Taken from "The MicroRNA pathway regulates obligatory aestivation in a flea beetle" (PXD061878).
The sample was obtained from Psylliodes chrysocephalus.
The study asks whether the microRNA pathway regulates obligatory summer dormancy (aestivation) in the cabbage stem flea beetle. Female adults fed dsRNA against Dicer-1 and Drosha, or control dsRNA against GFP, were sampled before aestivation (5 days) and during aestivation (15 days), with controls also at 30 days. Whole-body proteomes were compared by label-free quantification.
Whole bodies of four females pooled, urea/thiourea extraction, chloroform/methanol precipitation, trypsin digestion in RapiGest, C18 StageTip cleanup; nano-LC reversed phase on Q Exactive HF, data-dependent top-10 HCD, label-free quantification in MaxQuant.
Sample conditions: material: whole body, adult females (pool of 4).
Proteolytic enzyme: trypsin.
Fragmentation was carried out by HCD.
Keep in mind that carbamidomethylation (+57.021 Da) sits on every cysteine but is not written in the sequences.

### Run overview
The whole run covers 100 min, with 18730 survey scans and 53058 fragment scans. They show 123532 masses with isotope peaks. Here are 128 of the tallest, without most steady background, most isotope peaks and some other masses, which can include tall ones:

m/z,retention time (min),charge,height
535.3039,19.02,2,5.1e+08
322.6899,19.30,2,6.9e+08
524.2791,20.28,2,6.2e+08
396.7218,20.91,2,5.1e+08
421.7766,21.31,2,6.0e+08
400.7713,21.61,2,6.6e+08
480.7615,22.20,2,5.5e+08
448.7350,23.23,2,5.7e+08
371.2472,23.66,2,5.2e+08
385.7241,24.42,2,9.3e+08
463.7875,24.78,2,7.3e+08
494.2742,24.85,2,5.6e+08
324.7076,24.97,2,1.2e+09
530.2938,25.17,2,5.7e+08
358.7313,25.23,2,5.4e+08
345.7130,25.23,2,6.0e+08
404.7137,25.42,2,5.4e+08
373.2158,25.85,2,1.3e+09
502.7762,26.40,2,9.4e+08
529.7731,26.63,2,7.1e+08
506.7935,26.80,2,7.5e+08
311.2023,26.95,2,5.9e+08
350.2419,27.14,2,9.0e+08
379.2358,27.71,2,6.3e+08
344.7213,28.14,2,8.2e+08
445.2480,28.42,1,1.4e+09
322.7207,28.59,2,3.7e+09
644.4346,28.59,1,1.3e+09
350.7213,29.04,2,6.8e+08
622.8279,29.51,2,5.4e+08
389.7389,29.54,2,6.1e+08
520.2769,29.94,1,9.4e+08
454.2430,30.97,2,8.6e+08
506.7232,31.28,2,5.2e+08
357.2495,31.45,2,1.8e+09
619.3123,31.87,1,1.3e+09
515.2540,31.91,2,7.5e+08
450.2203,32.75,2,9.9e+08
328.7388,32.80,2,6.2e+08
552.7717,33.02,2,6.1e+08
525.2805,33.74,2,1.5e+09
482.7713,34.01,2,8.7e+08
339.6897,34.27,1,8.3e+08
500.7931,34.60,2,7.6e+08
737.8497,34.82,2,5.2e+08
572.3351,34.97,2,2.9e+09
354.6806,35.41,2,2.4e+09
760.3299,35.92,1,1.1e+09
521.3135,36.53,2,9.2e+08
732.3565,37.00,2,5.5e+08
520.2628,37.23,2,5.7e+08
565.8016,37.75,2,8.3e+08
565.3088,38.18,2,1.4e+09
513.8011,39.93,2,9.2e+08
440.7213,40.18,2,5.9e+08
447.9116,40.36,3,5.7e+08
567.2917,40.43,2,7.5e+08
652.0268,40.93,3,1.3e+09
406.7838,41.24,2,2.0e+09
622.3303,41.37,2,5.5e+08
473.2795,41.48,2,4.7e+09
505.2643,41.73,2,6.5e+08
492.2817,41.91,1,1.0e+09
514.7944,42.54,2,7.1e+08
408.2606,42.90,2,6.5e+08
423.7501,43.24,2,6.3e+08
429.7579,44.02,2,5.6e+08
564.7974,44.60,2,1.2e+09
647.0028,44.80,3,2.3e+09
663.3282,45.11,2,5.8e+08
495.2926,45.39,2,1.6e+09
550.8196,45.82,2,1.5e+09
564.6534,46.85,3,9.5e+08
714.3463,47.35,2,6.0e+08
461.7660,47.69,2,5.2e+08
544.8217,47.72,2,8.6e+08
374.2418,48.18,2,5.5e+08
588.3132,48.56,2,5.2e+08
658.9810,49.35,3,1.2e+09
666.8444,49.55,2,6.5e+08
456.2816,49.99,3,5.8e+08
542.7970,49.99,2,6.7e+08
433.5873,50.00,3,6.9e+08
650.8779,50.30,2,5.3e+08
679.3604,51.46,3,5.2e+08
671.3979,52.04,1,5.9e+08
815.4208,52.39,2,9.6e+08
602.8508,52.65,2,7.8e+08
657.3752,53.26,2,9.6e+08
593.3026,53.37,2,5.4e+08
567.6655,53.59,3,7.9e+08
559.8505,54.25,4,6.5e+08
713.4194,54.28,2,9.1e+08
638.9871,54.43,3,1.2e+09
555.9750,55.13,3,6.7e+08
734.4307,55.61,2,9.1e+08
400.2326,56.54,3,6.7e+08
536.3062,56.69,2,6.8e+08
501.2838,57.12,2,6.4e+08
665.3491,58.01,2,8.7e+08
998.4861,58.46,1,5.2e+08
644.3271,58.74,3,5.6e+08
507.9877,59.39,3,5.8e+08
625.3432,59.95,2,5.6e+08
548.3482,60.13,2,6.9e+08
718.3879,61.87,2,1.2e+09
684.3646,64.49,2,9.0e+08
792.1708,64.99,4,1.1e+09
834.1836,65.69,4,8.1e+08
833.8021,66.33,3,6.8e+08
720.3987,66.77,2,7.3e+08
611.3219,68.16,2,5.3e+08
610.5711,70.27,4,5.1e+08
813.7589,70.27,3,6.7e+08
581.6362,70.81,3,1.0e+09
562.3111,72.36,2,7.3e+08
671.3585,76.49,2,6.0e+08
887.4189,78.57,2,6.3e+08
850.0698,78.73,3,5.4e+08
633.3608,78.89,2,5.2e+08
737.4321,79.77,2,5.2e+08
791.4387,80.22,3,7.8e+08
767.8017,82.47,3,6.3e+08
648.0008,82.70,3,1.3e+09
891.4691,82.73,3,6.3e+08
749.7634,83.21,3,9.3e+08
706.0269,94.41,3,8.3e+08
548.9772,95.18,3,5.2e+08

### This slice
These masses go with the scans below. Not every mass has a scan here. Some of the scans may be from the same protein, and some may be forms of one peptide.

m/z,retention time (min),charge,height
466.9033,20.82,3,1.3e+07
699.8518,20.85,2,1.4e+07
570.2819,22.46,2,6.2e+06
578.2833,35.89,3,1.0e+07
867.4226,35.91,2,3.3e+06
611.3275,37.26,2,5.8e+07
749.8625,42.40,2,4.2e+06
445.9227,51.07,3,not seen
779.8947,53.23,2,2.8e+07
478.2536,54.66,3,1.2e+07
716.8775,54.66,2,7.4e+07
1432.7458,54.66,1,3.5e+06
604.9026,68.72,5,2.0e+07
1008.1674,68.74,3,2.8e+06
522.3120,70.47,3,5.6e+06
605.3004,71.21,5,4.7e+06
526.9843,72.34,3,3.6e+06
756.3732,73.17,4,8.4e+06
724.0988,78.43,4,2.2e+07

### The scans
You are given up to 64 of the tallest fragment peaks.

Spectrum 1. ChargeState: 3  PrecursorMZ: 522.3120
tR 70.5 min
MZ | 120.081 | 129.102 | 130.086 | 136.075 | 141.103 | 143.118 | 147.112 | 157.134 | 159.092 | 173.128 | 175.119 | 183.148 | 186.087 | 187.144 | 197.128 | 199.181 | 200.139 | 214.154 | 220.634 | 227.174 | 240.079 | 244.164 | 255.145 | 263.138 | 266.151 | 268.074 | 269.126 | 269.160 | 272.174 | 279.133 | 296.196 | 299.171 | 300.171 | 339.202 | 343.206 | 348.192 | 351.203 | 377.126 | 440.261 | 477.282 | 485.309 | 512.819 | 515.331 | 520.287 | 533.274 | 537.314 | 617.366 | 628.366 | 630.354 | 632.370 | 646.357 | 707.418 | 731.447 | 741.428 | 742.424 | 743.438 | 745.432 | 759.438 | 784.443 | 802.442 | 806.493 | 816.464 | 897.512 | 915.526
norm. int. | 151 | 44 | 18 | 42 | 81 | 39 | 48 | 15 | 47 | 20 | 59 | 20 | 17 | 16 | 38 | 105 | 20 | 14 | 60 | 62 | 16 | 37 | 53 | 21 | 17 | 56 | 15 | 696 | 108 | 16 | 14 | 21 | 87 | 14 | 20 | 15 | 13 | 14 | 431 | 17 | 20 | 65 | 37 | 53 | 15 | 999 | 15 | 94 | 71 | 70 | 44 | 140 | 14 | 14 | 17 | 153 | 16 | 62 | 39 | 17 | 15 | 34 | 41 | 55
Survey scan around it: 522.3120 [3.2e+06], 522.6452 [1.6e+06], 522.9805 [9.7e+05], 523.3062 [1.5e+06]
Suggested sequence: LLGQFSLVGIPPAPR, 0.99
Protein: Heat shock 70 kDa protein cognate 5 (PSYICH_LOCUS1423, A0A9P0G7L8)
Ion assignments:
ion	m/z
y1 +R	175.12
y2 +P	272.17
y3 +A	343.21
y4 +P	440.26
y4++	220.63
y5 +P	537.31
y5++	269.16
y7 +GI	707.42
y8 +V	806.49
b2 +LL	227.17
b6	646.36
b7 +L	759.44
b9 +VG	915.53
y2-NH3	255.15
y5-NH3	520.29
y12-H2O++	632.37
b7-H2O	741.43
b9-H2O	897.51
a2	199.18
a7	731.45
int(GQ)	186.09
int(PPA)	266.15
int(LGQ)	299.17
int(FSL)	348.19
immonium F	120.08

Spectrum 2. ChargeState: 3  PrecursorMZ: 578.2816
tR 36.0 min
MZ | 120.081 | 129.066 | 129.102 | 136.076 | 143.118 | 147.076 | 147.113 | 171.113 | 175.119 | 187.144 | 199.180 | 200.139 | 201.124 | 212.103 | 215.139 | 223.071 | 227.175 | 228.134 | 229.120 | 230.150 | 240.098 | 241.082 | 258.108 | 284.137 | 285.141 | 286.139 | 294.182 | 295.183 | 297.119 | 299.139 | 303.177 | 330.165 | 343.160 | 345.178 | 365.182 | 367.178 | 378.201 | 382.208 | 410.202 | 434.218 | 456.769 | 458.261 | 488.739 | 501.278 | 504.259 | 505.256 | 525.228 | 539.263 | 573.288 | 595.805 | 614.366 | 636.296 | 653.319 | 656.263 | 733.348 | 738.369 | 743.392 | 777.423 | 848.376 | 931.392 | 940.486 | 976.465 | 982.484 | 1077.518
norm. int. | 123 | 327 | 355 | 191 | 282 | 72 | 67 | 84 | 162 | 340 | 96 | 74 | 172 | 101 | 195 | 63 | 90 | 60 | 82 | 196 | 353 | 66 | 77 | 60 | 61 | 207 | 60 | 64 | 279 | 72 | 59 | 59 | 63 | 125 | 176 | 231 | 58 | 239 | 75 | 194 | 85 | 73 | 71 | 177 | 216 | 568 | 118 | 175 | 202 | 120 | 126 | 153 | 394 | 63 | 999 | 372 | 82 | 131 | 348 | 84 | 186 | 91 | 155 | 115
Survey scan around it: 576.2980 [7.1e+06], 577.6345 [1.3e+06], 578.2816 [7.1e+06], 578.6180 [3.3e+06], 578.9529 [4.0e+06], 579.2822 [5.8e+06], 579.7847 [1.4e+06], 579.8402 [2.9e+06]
Suggested sequence: EQGIDITKDPMAMQR, 0.99
Protein: Heat shock 70 kDa protein cognate 5 (PSYICH_LOCUS1423, A0A9P0G7L8)
Ion assignments:
ion	m/z
y1 +R	175.12
y2 +Q	303.18
y3 +M	434.22
y4 +A	505.26
y5 +M	636.30
y6 +P	733.35
y6++	367.18
y7 +D	848.38
y8 +K	976.47
y8++	488.74
y9 +T	1077.52
y9++	539.26
y10++ +I	595.81
y11++ +D	653.32
y13++ +GI	738.37
b2 +EQ	258.11
b2-H2O	240.10
b2-NH3	241.08
b3-H2O	297.12
b4-H2O	410.20
b5-H2O	525.23
b9-H2O	982.48
int(GI-CO)	143.12
int(GI)	171.11
int(IT-CO)	187.14
int(ID-CO)	201.12
int(IT)	215.14
int(ID)	229.12
int(TK)	230.15
int(GID)	286.14
int(DIT)	330.17
int(TKD)	345.18
int(DITK)	458.26

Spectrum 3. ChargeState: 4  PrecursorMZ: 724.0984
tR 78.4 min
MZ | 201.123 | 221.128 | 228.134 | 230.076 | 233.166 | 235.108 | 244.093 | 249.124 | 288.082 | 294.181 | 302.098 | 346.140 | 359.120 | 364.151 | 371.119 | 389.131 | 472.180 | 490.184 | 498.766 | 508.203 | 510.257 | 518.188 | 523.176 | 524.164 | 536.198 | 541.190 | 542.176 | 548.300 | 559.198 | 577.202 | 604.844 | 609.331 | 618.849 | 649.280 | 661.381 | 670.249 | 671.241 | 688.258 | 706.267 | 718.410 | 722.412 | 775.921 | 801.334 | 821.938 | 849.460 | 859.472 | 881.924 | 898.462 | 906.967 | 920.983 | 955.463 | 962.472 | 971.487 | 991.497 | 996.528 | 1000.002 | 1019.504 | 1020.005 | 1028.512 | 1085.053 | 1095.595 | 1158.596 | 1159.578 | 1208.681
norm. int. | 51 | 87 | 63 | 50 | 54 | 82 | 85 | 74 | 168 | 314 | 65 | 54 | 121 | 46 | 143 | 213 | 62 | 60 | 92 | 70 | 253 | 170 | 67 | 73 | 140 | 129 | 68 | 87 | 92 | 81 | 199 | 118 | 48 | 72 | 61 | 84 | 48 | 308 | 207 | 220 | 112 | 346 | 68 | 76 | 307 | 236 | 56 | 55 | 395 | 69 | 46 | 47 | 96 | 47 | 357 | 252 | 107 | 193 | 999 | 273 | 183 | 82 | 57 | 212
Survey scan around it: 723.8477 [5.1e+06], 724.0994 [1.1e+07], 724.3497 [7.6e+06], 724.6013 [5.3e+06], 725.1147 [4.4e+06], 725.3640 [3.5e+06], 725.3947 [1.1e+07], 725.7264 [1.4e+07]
Suggested sequence: STN(deam)GDTFLGGEDFDNILVHHLVSEFK with an M+1 precursor, 0.90
Protein: Heat shock 70 kDa protein cognate 5 (PSYICH_LOCUS1423, A0A9P0G7L8)
Ion assignments:
ion	m/z
y2 +FK	294.18
y4 +SE	510.26
y5 +V	609.33
y6 +L	722.41
y7 +H	859.47
y8 +H	996.53
y8++	498.77
y9 +V	1095.60
y9++	548.30
y10 +L	1208.68
y10++	604.84
y11++ +I	661.38
y12++ +N	718.41
y13++ +D	775.92
y14++ +F	849.46
y15++ +D	906.97
y16++ +E	971.49
y17++ +G	1000.00
y18++ +G	1028.51
y19++ +L	1085.05
y20++ +F	1158.60
b6	577.20
y15-NH3++	898.46
y16-H2O++	962.47
y17-NH3++	991.50
y18-H2O++	1019.50
y18-NH3++	1020.01
b6-H2O	559.20
b7-H2O	706.27
int(TF-CO)	221.13
int(NI)	228.13
int(DN)	230.08
int(GGE)	244.09
int(TF)	249.12
int(N(deam)GD)	288.08
int(GED)	302.10
int(DTF-H2O)	346.14
int(GGED)	359.12
int(DTF)	364.15
int(TN(deam)GD)	389.13

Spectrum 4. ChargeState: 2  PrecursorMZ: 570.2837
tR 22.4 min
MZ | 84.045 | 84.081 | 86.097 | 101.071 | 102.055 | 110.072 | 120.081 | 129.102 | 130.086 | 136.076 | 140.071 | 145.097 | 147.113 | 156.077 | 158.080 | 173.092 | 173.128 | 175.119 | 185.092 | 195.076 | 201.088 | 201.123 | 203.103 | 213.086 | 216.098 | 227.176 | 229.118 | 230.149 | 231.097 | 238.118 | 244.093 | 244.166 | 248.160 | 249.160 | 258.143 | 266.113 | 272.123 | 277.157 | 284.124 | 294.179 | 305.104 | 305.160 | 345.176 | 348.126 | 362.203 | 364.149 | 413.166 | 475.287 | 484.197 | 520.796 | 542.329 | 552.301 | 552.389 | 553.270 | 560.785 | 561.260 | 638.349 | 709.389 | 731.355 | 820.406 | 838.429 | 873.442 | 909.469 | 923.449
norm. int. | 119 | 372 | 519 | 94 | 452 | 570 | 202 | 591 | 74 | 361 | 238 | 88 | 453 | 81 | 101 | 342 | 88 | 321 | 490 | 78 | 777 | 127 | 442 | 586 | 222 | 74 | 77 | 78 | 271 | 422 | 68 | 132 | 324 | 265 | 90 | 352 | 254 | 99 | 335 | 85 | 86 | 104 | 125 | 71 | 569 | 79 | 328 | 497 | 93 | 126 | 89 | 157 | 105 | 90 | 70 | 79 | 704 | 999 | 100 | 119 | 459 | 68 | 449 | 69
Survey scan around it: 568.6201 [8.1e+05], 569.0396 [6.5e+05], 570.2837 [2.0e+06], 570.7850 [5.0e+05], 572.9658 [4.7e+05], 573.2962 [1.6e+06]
Suggested sequence: ETAEAYLNTK, 0.99
Protein: Heat shock 70 kDa protein cognate 5 (PSYICH_LOCUS1423, A0A9P0G7L8)
Ion assignments:
ion	m/z
y1 +K	147.11
y2 +T	248.16
y3 +N	362.20
y4 +L	475.29
y5 +Y	638.35
y6 +A	709.39
y7 +E	838.43
y8 +A	909.47
b2 +ET	231.10
y1-H2O	129.10
y1-NH3	130.09
y2-H2O	230.15
y3-NH3	345.18
b2-H2O	213.09
b3-H2O	284.12
b4-H2O	413.17
b5-H2O	484.20
a1	102.06
a2	203.10
int(TA-CO)	145.10
int(TA)	173.09
int(AE)	201.09
int(NT)	216.10
int(YL-CO)	249.16
int(AEA)	272.12
int(YL)	277.16
int(EAY)	364.15
immonium E-H2O	84.05
immonium K-NH3	84.08
immonium L/I	86.10
immonium Y	136.08

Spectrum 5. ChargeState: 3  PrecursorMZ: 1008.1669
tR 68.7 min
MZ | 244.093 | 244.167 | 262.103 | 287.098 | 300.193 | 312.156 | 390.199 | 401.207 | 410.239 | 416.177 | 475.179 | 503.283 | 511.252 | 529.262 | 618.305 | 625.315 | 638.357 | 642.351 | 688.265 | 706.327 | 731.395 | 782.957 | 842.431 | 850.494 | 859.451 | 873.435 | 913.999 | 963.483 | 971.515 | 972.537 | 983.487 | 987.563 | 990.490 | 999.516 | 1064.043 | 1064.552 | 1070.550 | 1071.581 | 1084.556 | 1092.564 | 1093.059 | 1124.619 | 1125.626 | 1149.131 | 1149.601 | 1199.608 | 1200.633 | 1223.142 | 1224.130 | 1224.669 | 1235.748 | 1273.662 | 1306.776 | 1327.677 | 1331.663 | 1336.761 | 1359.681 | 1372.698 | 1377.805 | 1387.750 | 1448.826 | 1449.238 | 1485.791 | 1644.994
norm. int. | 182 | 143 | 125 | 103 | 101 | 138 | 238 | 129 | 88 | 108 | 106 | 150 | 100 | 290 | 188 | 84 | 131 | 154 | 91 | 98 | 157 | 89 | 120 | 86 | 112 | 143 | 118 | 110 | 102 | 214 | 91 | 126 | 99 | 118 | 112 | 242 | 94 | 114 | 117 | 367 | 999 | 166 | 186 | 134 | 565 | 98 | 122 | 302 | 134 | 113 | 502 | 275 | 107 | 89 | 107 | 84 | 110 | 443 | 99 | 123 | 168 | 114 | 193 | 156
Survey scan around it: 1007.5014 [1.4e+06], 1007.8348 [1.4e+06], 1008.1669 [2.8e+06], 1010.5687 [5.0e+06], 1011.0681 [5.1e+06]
Suggested sequence: STNGDTFLGGEDFDN(deam)ILVHHLVSEFKK with an M+2 precursor, 0.90
Protein: Heat shock 70 kDa protein cognate 5 (PSYICH_LOCUS1423, A0A9P0G7L8)
Ion assignments:
ion	m/z
y5	638.36
y7 +LV	850.49
y8 +H	987.56
y9 +H	1124.62
y11 +LV	1336.76
y13++ +N(deam)I	782.96
y15++ +FD	914.00
y16++ +D	971.52
y18++ +GE	1064.55
y19++ +G	1093.06
y20++ +L	1149.60
y21++ +F	1223.14
y22++ +T	1273.66
y24++ +GD	1359.68
b5	475.18
y19-NH3++	1084.56
int(GGE)	244.09
int(NGD)	287.10
int(LVS)	300.19
y9 isotope	1125.63

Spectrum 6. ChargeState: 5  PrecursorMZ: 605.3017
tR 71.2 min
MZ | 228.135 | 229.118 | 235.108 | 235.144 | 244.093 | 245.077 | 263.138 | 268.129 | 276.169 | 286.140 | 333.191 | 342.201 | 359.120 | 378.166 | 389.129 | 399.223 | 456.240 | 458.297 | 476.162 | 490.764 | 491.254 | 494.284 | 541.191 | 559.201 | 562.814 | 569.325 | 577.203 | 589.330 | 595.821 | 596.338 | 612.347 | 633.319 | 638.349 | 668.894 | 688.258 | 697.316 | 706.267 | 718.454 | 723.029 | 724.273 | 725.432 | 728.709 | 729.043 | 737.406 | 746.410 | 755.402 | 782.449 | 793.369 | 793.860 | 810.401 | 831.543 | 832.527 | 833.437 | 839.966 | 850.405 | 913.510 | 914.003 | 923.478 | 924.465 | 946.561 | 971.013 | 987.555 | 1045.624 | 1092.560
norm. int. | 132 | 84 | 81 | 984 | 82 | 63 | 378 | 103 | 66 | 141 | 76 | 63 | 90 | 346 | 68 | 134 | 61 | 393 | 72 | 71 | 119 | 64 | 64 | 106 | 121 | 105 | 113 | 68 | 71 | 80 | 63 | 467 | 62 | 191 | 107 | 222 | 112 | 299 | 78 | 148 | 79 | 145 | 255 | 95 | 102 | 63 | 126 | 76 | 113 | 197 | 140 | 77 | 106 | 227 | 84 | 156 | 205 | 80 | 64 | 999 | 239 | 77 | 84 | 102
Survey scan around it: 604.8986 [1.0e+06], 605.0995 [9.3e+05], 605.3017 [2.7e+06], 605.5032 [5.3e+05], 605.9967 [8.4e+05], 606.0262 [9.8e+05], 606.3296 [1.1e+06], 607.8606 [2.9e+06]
Suggested sequence: STN(deam)GDTFLGGEDFDNILVHHLVSEFKK with an M+2 precursor, 0.90
Protein: Heat shock 70 kDa protein cognate 5 (PSYICH_LOCUS1423, A0A9P0G7L8)
Ion assignments:
ion	m/z
y5	638.35
y6 +V	737.41
y8 +HL	987.56
y8++	494.28
y9++ +H	562.81
y10++ +V	612.35
y11++ +L	668.89
y12++ +I	725.43
y13++ +N	782.45
y14++ +D	839.97
y15++ +F	913.51
y16++ +D	971.01
y19++ +GGE	1092.56
y19+++	728.71
b5	476.16
b6 +T	577.20
b7 +F	724.27
b6-H2O	559.20
b7-H2O	706.27
int(LGG)	228.14
int(GGE)	244.09
int(GGED)	359.12
int(TN(deam)GD)	389.13
y19+++ isotope	729.04

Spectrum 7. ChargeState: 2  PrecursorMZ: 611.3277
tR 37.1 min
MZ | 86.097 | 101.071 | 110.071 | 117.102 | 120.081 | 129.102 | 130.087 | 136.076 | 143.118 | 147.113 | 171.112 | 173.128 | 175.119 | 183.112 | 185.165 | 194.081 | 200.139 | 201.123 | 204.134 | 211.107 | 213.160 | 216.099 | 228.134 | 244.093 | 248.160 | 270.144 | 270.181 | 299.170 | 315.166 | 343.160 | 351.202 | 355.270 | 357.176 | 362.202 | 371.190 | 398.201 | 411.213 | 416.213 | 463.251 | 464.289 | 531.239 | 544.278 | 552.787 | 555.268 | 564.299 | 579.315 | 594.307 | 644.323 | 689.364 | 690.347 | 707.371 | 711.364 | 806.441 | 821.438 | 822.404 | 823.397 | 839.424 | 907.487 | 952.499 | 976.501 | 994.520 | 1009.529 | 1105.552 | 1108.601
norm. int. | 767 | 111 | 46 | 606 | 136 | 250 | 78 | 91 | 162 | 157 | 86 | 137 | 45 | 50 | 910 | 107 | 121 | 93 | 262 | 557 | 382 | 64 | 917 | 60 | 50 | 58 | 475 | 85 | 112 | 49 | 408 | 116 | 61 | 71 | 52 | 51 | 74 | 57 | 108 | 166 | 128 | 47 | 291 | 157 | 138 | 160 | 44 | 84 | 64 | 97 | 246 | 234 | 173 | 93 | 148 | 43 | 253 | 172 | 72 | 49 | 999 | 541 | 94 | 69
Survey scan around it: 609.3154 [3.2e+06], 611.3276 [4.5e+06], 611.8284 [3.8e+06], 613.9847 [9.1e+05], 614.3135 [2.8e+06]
Suggested sequence: VQSTVQDIFGK, 0.99
Protein: Heat shock 70 kDa protein cognate 5 (PSYICH_LOCUS1423, A0A9P0G7L8)
Ion assignments:
ion	m/z
y1 +K	147.11
y2 +G	204.13
y3 +F	351.20
y4 +I	464.29
y5 +D	579.32
y6 +Q	707.37
y7 +V	806.44
y8 +T	907.49
y9 +S	994.52
b2 +VQ	228.13
b3 +S	315.17
b4 +T	416.21
y1-H2O	129.10
y1-NH3	130.09
y6-H2O	689.36
y6-NH3	690.35
y9-H2O	976.50
y10-NH3	1105.55
y10-H2O++	552.79
b2-NH3	211.11
b4-H2O	398.20
a2	200.14
int(TV-CO)	173.13
int(TV-H2O)	183.11
int(TV)	201.12
int(QS)	216.10
int(QD)	244.09
int(VQD)	343.16
int(QDI)	357.18
immonium L/I	86.10
immonium Q	101.07
immonium F	120.08

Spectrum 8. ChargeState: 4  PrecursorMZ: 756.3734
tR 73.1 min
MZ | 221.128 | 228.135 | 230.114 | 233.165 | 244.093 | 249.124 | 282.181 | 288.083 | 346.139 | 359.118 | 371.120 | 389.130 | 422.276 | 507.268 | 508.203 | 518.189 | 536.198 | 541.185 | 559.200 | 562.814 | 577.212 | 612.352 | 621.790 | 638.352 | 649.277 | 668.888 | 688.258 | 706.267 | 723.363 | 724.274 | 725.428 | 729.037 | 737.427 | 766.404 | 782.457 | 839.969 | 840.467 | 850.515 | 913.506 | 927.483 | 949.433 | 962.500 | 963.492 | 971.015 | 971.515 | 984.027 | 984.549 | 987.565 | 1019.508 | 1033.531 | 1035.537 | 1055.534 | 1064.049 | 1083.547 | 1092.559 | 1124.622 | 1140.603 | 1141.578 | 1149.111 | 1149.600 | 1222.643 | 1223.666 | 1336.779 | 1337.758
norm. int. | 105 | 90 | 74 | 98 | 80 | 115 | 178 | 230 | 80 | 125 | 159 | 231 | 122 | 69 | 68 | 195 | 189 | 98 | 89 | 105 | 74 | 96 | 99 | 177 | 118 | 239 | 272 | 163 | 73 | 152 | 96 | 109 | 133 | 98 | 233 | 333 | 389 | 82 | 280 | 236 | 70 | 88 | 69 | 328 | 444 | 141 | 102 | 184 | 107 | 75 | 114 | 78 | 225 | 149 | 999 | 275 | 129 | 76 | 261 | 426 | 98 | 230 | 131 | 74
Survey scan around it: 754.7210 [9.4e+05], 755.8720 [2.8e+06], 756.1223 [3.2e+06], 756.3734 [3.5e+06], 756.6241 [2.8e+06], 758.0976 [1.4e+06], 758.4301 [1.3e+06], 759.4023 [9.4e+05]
Suggested sequence: STN(deam)GDTFLGGEDFDNILVHHLVSEFKK with an M+2 precursor, 0.90
Protein: Heat shock 70 kDa protein cognate 5 (PSYICH_LOCUS1423, A0A9P0G7L8)
Ion assignments:
ion	m/z
y3 +FKK	422.28
y5 +SE	638.35
y6 +V	737.43
y7 +L	850.52
y8 +H	987.57
y9 +H	1124.62
y9++	562.81
y10++ +V	612.35
y11 +L	1336.78
y11++	668.89
y12++ +I	725.43
y13++ +N	782.46
y14++ +D	839.97
y15++ +F	913.51
y16++ +D	971.02
y17++ +E	1035.54
y18++ +G	1064.05
y19++ +G	1092.56
y20++ +L	1149.11
y20+++	766.40
y21++ +F	1222.64
b6	577.21
b7 +F	724.27
y16-NH3++	962.50
y18-NH3++	1055.53
y19-H2O++	1083.55
b6-H2O	559.20
b7-H2O	706.27
int(TF-CO)	221.13
int(NI)	228.14
int(GGE)	244.09
int(TF)	249.12
int(N(deam)GD)	288.08
int(GGED)	359.12
int(TN(deam)GD)	389.13
y14++ isotope	840.47
y16++ isotope	971.52

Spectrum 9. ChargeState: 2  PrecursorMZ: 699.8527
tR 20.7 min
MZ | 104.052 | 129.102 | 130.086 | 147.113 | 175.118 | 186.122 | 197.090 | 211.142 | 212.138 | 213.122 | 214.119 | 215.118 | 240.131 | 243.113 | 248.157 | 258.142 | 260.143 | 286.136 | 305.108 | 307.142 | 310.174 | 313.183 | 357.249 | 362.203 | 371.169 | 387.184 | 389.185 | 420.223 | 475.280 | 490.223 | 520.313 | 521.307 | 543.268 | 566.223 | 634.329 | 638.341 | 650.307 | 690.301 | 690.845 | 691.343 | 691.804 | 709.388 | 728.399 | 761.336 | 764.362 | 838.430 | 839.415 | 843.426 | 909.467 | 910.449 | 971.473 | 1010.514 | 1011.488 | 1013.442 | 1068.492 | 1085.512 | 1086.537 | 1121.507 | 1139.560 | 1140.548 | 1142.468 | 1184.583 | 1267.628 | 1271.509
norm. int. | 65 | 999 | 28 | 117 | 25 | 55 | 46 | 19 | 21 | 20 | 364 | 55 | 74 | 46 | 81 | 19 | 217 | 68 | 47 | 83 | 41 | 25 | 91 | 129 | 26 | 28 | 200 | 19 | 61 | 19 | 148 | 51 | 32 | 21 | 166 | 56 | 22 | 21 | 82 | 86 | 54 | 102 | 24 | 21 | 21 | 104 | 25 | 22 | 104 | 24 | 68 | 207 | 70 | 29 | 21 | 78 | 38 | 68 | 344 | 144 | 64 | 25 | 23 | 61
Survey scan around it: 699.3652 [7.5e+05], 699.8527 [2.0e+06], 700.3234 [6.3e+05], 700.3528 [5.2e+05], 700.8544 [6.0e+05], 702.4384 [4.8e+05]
Against scan 4, the neutral mass is about 259.14 Da heavier. Shared peaks include scan 4's y1, y2, y3, y4, y5, y6, y7 and y8.
Suggested sequence: MKETAEAYLNTK, 0.99
Protein: Heat shock 70 kDa protein cognate 5 (PSYICH_LOCUS1423, A0A9P0G7L8)
Ion assignments:
ion	m/z
y1 +K	147.11
y2 +T	248.16
y3 +N	362.20
y4 +L	475.28
y5 +Y	638.34
y6 +A	709.39
y7 +E	838.43
y8 +A	909.47
y9 +T	1010.51
y10 +E	1139.56
y11++ +K	634.33
b2 +MK	260.14
b3 +E	389.19
y1-H2O	129.10
y1-NH3	130.09
b2-NH3	243.11
b3-H2O	371.17
prec-H2O++	690.85
prec-NH3++	691.34
int(KE)	258.14
immonium M	104.05

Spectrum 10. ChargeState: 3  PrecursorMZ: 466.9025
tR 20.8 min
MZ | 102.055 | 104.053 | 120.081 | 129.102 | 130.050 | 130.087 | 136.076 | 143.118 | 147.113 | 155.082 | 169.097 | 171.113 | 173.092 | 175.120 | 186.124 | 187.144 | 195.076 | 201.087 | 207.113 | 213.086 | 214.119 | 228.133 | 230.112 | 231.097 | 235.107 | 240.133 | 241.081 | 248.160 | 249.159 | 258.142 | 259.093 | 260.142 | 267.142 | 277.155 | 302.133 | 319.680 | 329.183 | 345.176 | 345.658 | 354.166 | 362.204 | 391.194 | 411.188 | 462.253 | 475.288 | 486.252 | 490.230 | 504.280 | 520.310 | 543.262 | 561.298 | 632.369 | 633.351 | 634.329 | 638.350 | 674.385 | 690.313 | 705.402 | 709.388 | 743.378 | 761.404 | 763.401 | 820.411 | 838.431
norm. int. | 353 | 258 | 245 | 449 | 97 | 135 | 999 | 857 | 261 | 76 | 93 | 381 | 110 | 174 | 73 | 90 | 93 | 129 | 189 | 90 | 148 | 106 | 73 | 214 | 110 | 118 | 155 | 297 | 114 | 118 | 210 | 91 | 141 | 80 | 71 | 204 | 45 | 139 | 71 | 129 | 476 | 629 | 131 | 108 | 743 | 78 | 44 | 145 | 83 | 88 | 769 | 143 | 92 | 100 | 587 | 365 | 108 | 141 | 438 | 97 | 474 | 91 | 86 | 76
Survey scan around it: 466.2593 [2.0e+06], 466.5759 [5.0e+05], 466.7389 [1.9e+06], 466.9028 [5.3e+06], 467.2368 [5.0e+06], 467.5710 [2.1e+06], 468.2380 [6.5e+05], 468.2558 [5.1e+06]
The same neutral mass as scan 9, at another charge and at about the same time. Shared peaks include scan 9's y1, y2, y3, y4, y5, y6, y7 and y11++.
Suggested sequence: MKETAEAYLNTK, 0.99
Protein: Heat shock 70 kDa protein cognate 5 (PSYICH_LOCUS1423, A0A9P0G7L8)
Ion assignments:
ion	m/z
y1 +K	147.11
y2 +T	248.16
y3 +N	362.20
y4 +L	475.29
y5 +Y	638.35
y5++	319.68
y6 +A	709.39
y7 +E	838.43
y11++	634.33
b2 +MK	260.14
b4 +ET	490.23
b6 +AE	690.31
b6++	345.66
y1-H2O	129.10
y1-NH3	130.09
y3-NH3	345.18
y3-NH3++	173.09
b5-H2O	543.26
int(ETA)	302.13
int(LNT)	329.18
immonium E	102.06
immonium M	104.05
immonium Y	136.08

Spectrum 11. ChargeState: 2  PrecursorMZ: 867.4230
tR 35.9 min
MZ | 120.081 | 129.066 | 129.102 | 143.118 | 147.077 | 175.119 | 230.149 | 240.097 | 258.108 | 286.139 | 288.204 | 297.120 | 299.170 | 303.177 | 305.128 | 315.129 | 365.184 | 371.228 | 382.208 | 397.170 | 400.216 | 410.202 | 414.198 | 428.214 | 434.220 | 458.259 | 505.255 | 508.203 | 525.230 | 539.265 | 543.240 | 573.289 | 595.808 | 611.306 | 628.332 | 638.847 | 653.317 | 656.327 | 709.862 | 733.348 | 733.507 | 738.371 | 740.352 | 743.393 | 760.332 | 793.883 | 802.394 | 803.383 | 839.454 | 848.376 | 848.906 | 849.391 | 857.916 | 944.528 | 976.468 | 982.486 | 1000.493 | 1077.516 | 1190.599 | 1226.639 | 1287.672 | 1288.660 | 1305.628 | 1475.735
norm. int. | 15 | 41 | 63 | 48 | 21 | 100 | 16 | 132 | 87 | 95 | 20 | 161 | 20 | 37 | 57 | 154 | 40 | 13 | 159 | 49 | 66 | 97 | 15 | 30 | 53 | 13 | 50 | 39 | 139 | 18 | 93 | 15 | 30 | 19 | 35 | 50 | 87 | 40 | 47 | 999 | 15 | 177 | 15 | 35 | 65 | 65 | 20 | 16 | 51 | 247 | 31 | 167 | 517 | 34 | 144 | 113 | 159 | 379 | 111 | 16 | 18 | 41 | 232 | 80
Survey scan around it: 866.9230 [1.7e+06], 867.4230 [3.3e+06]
Suggested sequence: EQGIDITKDPMAMQR with an M+1 precursor, 0.99
Protein: Heat shock 70 kDa protein cognate 5 (PSYICH_LOCUS1423, A0A9P0G7L8)
Ion assignments:
ion	m/z
y1 +R	175.12
y2 +Q	303.18
y3 +M	434.22
y4 +A	505.26
y6 +PM	733.35
y7 +D	848.38
y8 +K	976.47
y9 +T	1077.52
y9++	539.27
y10 +I	1190.60
y10++	595.81
y11 +D	1305.63
y11++	653.32
y12++ +I	709.86
y13 +G	1475.74
y13++	738.37
y14++ +Q	802.39
b2 +EQ	258.11
b3 +G	315.13
b4 +I	428.21
b5 +D	543.24
b6 +I	656.33
b9 +TKD	1000.49
y14-NH3++	793.88
b2-H2O	240.10
b3-H2O	297.12
b4-H2O	410.20
b5-H2O	525.23
b7-NH3	740.35
b9-H2O	982.49
a4	400.22
a6	628.33
prec-H2O++	857.92
int(TK)	230.15
int(GID)	286.14
int(QGI)	299.17
int(QGID)	414.20
int(DITK)	458.26

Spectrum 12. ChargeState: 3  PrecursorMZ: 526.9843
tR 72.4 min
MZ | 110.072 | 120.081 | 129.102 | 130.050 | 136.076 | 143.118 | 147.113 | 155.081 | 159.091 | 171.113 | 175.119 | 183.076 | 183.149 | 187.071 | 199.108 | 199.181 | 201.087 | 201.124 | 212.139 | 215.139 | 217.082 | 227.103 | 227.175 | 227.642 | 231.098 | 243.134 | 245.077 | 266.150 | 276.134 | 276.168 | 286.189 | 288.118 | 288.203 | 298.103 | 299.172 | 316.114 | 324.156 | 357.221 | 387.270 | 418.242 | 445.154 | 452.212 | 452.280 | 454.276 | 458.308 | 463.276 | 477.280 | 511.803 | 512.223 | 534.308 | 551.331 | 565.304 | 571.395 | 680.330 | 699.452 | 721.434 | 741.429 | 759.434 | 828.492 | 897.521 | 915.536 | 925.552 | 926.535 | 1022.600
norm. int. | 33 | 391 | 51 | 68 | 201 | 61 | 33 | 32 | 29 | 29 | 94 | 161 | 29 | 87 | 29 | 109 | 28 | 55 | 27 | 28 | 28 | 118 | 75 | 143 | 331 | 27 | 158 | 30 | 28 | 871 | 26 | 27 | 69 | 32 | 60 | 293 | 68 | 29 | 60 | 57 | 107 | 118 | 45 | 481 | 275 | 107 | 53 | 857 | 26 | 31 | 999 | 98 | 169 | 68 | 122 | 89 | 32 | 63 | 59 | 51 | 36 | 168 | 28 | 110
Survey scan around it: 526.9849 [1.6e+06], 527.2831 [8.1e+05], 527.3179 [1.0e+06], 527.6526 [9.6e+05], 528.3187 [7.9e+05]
Against scan 1, this peptide measures about 14.02 Da heavier. The peaks in common include that scan's b2, b7 and b9. Shifted by that mass, divided by the ion's charge: that scan's y2 to 286.19, y3 to 357.22, y4 to 454.28, y4++ to 227.64, y5 to 551.33.
Suggested sequence: LLGQFSLVGIPPAPR(me), 0.65
Protein: Heat shock 70 kDa protein cognate 5 (PSYICH_LOCUS1423, A0A9P0G7L8), if the peptide is right
Ion assignments:
ion	m/z
y2 +PR(me)	286.19
y3 +A	357.22
y4 +P	454.28
y4++	227.64
y5 +P	551.33
y5++	276.17
y7 +GI	721.43
b2 +LL	227.18
b7	759.43
b9 +VG	915.54
y5-NH3	534.31
b7-H2O	741.43
b9-H2O	897.52
a2	199.18
int(LG-CO)	143.12
int(LG)	171.11
int(SL)	201.12
int(PPA)	266.15
int(QF)	276.13
int(LGQ)	299.17
immonium F	120.08

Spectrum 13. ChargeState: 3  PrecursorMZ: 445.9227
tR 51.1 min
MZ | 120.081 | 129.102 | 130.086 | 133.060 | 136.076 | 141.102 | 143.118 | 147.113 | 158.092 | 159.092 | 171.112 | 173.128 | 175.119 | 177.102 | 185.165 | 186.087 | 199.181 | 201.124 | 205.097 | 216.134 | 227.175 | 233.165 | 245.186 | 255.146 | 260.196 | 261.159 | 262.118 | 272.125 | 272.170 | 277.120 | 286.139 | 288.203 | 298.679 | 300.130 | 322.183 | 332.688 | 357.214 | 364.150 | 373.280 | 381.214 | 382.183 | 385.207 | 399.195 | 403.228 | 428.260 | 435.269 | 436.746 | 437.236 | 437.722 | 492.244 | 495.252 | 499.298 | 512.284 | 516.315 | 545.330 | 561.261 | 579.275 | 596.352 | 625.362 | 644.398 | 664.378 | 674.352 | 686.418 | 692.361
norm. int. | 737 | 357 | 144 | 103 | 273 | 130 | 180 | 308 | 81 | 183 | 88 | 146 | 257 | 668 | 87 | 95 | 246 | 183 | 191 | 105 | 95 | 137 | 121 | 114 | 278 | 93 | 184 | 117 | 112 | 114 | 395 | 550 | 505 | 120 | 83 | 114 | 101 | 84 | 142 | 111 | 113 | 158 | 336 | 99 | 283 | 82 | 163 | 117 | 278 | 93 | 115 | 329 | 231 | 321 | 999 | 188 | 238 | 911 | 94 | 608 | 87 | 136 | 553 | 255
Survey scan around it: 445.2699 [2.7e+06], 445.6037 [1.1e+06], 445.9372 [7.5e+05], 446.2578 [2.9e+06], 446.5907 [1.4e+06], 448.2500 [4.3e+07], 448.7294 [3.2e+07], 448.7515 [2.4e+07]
Suggested sequence: SKFESLVGDLIK, 0.99
Protein: Heat shock 70 kDa protein cognate 5 (PSYICH_LOCUS1423, A0A9P0G7L8)
Ion assignments:
ion	m/z
y1 +K	147.11
y2 +I	260.20
y3 +L	373.28
y5 +GD	545.33
y6 +V	644.40
b2 +SK	216.13
b4 +FE	492.24
b5 +S	579.28
b6 +L	692.36
y1-H2O	129.10
y1-NH3	130.09
b5-H2O	561.26
b6-H2O	674.35
int(VGD)	272.13
int(GDL)	286.14
int(SLVG)	357.21
int(FES)	364.15
int(LVGD)	385.21
immonium F	120.08
Probably co-isolated: NANVIIIPAGVPR, 3+, precursor 445.27. Ions: y1 175.12, b2 186.09, y2 272.17, b3 300.13, b4 399.20, y4 428.26, y5 499.30, b5 512.28, y6 596.35, b6 625.36

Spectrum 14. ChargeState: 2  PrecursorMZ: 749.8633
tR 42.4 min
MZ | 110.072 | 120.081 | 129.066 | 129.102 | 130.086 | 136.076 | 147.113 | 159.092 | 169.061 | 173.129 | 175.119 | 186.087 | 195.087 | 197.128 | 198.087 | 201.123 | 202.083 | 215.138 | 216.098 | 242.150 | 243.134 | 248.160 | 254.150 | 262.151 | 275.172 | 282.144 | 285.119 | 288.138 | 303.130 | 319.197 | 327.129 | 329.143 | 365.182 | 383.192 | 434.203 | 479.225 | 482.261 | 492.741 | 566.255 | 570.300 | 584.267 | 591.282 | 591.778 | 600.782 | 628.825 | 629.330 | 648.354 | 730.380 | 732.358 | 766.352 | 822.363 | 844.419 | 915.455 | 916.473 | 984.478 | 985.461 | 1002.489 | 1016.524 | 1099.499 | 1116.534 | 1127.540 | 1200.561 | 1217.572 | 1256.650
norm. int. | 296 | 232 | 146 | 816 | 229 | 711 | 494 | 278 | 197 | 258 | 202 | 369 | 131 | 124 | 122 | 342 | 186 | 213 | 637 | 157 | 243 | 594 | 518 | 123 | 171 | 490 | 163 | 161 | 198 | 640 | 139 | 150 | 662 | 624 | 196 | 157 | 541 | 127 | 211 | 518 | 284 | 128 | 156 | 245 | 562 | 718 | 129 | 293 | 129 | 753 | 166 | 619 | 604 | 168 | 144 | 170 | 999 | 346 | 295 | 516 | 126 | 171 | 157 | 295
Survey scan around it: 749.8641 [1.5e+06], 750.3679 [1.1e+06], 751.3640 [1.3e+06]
Suggested sequence: (pyro)-QAVTNSANTFYATK, 0.99
Protein: Heat shock 70 kDa protein cognate 5 (PSYICH_LOCUS1423, A0A9P0G7L8)
Ion assignments:
ion	m/z
y1 +K	147.11
y2 +T	248.16
y3 +A	319.20
y4 +Y	482.26
y5 +F	629.33
y6 +T	730.38
y7 +N	844.42
y8 +A	915.46
y9 +S	1002.49
y10 +N	1116.53
y11 +T	1217.57
b3 +(pyro)-QAV	282.14
b4 +T	383.19
b6 +NS	584.27
y1-H2O	129.10
y1-NH3	130.09
y9-H2O	984.48
y9-NH3	985.46
y9-H2O++	492.74
y10-NH3	1099.50
y11-NH3	1200.56
y11-NH3++	600.78
b4-H2O	365.18
b5-H2O	479.23
b6-H2O	566.26
a3	254.15
int(VT-CO)	173.13
int(AN)	186.09
int(TN-H2O)	198.09
int(VT)	201.12
int(NS)	202.08
int(TN)	216.10
int(TNS-H2O)	285.12
int(TNS)	303.13
int(ANTF)	434.20
immonium F	120.08
immonium Y	136.08

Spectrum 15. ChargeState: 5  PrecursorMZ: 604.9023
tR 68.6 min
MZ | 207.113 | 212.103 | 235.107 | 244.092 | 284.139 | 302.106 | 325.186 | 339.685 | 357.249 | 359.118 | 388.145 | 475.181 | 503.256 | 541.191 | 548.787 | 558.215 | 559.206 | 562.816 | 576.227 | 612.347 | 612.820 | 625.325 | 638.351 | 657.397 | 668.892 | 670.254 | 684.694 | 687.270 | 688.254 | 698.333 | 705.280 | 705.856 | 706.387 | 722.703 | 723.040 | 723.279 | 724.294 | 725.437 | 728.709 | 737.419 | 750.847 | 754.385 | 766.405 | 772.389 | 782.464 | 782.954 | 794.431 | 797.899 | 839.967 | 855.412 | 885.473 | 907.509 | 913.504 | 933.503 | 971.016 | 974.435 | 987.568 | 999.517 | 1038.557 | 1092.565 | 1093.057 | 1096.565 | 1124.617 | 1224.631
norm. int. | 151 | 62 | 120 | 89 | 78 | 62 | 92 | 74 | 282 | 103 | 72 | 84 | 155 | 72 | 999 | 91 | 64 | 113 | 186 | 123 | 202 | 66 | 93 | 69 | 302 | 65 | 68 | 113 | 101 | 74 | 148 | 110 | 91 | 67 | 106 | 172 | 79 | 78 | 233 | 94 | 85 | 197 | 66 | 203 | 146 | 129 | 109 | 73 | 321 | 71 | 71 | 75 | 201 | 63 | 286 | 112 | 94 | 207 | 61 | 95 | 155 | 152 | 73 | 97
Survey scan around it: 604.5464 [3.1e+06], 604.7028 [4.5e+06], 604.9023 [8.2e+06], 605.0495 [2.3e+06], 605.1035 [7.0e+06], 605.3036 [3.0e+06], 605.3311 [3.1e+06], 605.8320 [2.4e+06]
Suggested sequence: STNGDTFLGGEDFDNILVHHLVSEFKK with an M+1 precursor, 0.99
Protein: Heat shock 70 kDa protein cognate 5 (PSYICH_LOCUS1423, A0A9P0G7L8)
Ion assignments:
ion	m/z
y5	638.35
y6 +V	737.42
y8 +HL	987.57
y9 +H	1124.62
y9++	562.82
y10++ +V	612.35
y11++ +L	668.89
y12++ +I	725.44
y13++ +N	782.46
y14++ +D	839.97
y15++ +F	913.50
y16++ +D	971.02
y19++ +GGE	1092.57
y19+++	728.71
y20+++ +L	766.41
b5	475.18
b6 +T	576.23
b6-H2O	558.22
b6-NH3	559.21
b7-H2O	705.28
int(GGE)	244.09
int(GGED)	359.12
int(TNGD)	388.15

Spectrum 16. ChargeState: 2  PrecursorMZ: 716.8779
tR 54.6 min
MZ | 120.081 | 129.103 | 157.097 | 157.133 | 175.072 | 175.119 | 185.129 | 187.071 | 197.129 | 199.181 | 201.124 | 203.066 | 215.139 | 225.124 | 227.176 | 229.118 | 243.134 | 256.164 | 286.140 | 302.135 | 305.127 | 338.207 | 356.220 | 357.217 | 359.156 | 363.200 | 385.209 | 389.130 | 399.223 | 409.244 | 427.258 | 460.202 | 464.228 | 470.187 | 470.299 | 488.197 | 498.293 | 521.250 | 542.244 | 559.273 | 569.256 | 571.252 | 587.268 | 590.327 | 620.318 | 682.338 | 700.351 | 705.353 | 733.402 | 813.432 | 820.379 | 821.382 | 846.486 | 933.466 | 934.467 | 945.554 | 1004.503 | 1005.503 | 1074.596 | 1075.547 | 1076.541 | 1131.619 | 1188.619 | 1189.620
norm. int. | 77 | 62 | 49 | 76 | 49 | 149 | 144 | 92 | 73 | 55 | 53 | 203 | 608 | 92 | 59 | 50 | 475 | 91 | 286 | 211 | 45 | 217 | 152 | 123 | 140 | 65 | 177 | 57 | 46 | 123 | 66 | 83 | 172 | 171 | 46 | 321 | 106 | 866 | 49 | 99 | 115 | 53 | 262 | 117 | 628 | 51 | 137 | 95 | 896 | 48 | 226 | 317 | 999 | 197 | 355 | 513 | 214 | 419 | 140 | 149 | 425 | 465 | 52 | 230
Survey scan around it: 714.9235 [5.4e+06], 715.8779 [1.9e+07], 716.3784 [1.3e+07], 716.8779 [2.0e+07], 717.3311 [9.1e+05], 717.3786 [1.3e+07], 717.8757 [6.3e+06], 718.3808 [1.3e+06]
Suggested sequence: SDVGEVILVGGMTR, 0.99
Protein: Heat shock 70 kDa protein cognate 5 (PSYICH_LOCUS1423, A0A9P0G7L8)
Ion assignments:
ion	m/z
y1 +R	175.12
y4 +GMT	464.23
y5 +G	521.25
y6 +V	620.32
y7 +L	733.40
y8 +I	846.49
y9 +V	945.55
y10 +E	1074.60
y11 +G	1131.62
b2 +SD	203.07
b3 +V	302.14
b4 +G	359.16
b5 +E	488.20
b6 +V	587.27
b7 +I	700.35
b8 +L	813.43
b5-H2O	470.19
b6-H2O	569.26
b7-H2O	682.34
a2	175.07
a5	460.20
a6	559.27
int(VG-CO)	129.10
int(VG)	157.10
int(GE)	187.07
int(IL-CO)	199.18
int(EV-CO)	201.12
int(IL)	227.18
int(EV)	229.12
int(VGE)	286.14
int(VGEV)	385.21
int(GEVI)	399.22

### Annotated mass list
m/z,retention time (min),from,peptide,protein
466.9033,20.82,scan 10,MKETAEAYLNTK,Heat shock 70 kDa protein cognate 5 (A0A9P0G7L8)
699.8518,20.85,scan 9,MKETAEAYLNTK,Heat shock 70 kDa protein cognate 5 (A0A9P0G7L8)
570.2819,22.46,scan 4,ETAEAYLNTK,Heat shock 70 kDa protein cognate 5 (A0A9P0G7L8)
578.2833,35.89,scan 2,EQGIDITKDPMAMQR,Heat shock 70 kDa protein cognate 5 (A0A9P0G7L8)
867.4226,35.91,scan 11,EQGIDITKDPMAMQR with an M+1 precursor,Heat shock 70 kDa protein cognate 5 (A0A9P0G7L8)
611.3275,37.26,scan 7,VQSTVQDIFGK,Heat shock 70 kDa protein cognate 5 (A0A9P0G7L8)
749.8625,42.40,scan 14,(pyro)-QAVTNSANTFYATK,Heat shock 70 kDa protein cognate 5 (A0A9P0G7L8)
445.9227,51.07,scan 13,SKFESLVGDLIK,Heat shock 70 kDa protein cognate 5 (A0A9P0G7L8)
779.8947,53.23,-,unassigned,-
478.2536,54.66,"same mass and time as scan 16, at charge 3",SDVGEVILVGGMTR,Heat shock 70 kDa protein cognate 5 (A0A9P0G7L8)
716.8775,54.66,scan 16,SDVGEVILVGGMTR,Heat shock 70 kDa protein cognate 5 (A0A9P0G7L8)
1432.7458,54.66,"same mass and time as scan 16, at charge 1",SDVGEVILVGGMTR,Heat shock 70 kDa protein cognate 5 (A0A9P0G7L8)
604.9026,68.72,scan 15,STNGDTFLGGEDFDNILVHHLVSEFKK with an M+1 precursor,Heat shock 70 kDa protein cognate 5 (A0A9P0G7L8)
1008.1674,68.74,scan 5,STNGDTFLGGEDFDN(deam)ILVHHLVSEFKK with an M+2 precursor,Heat shock 70 kDa protein cognate 5 (A0A9P0G7L8)
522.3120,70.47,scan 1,LLGQFSLVGIPPAPR,Heat shock 70 kDa protein cognate 5 (A0A9P0G7L8)
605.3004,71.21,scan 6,STN(deam)GDTFLGGEDFDNILVHHLVSEFKK with an M+2 precursor,Heat shock 70 kDa protein cognate 5 (A0A9P0G7L8)
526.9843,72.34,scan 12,LLGQFSLVGIPPAPR(me) (uncertain),"Heat shock 70 kDa protein cognate 5 (A0A9P0G7L8), if the peptide is right"
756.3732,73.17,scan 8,STN(deam)GDTFLGGEDFDNILVHHLVSEFKK with an M+2 precursor,Heat shock 70 kDa protein cognate 5 (A0A9P0G7L8)
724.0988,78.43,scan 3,STN(deam)GDTFLGGEDFDNILVHHLVSEFK with an M+1 precursor,Heat shock 70 kDa protein cognate 5 (A0A9P0G7L8)

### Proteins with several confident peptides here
- Scans 1, 2, 3, 4, 5, 6, 7, 8, 9, 10, 11, 13, 14, 15 and 16: 10 peptides of Heat shock 70 kDa protein cognate 5 (PSYICH_LOCUS1423, A0A9P0G7L8). These scans cover residues 113-126, 180-191, 272-313, 355-366, 384-397, 401-411 and 505-519 of its 700 residues. Scan 12 may belong here too.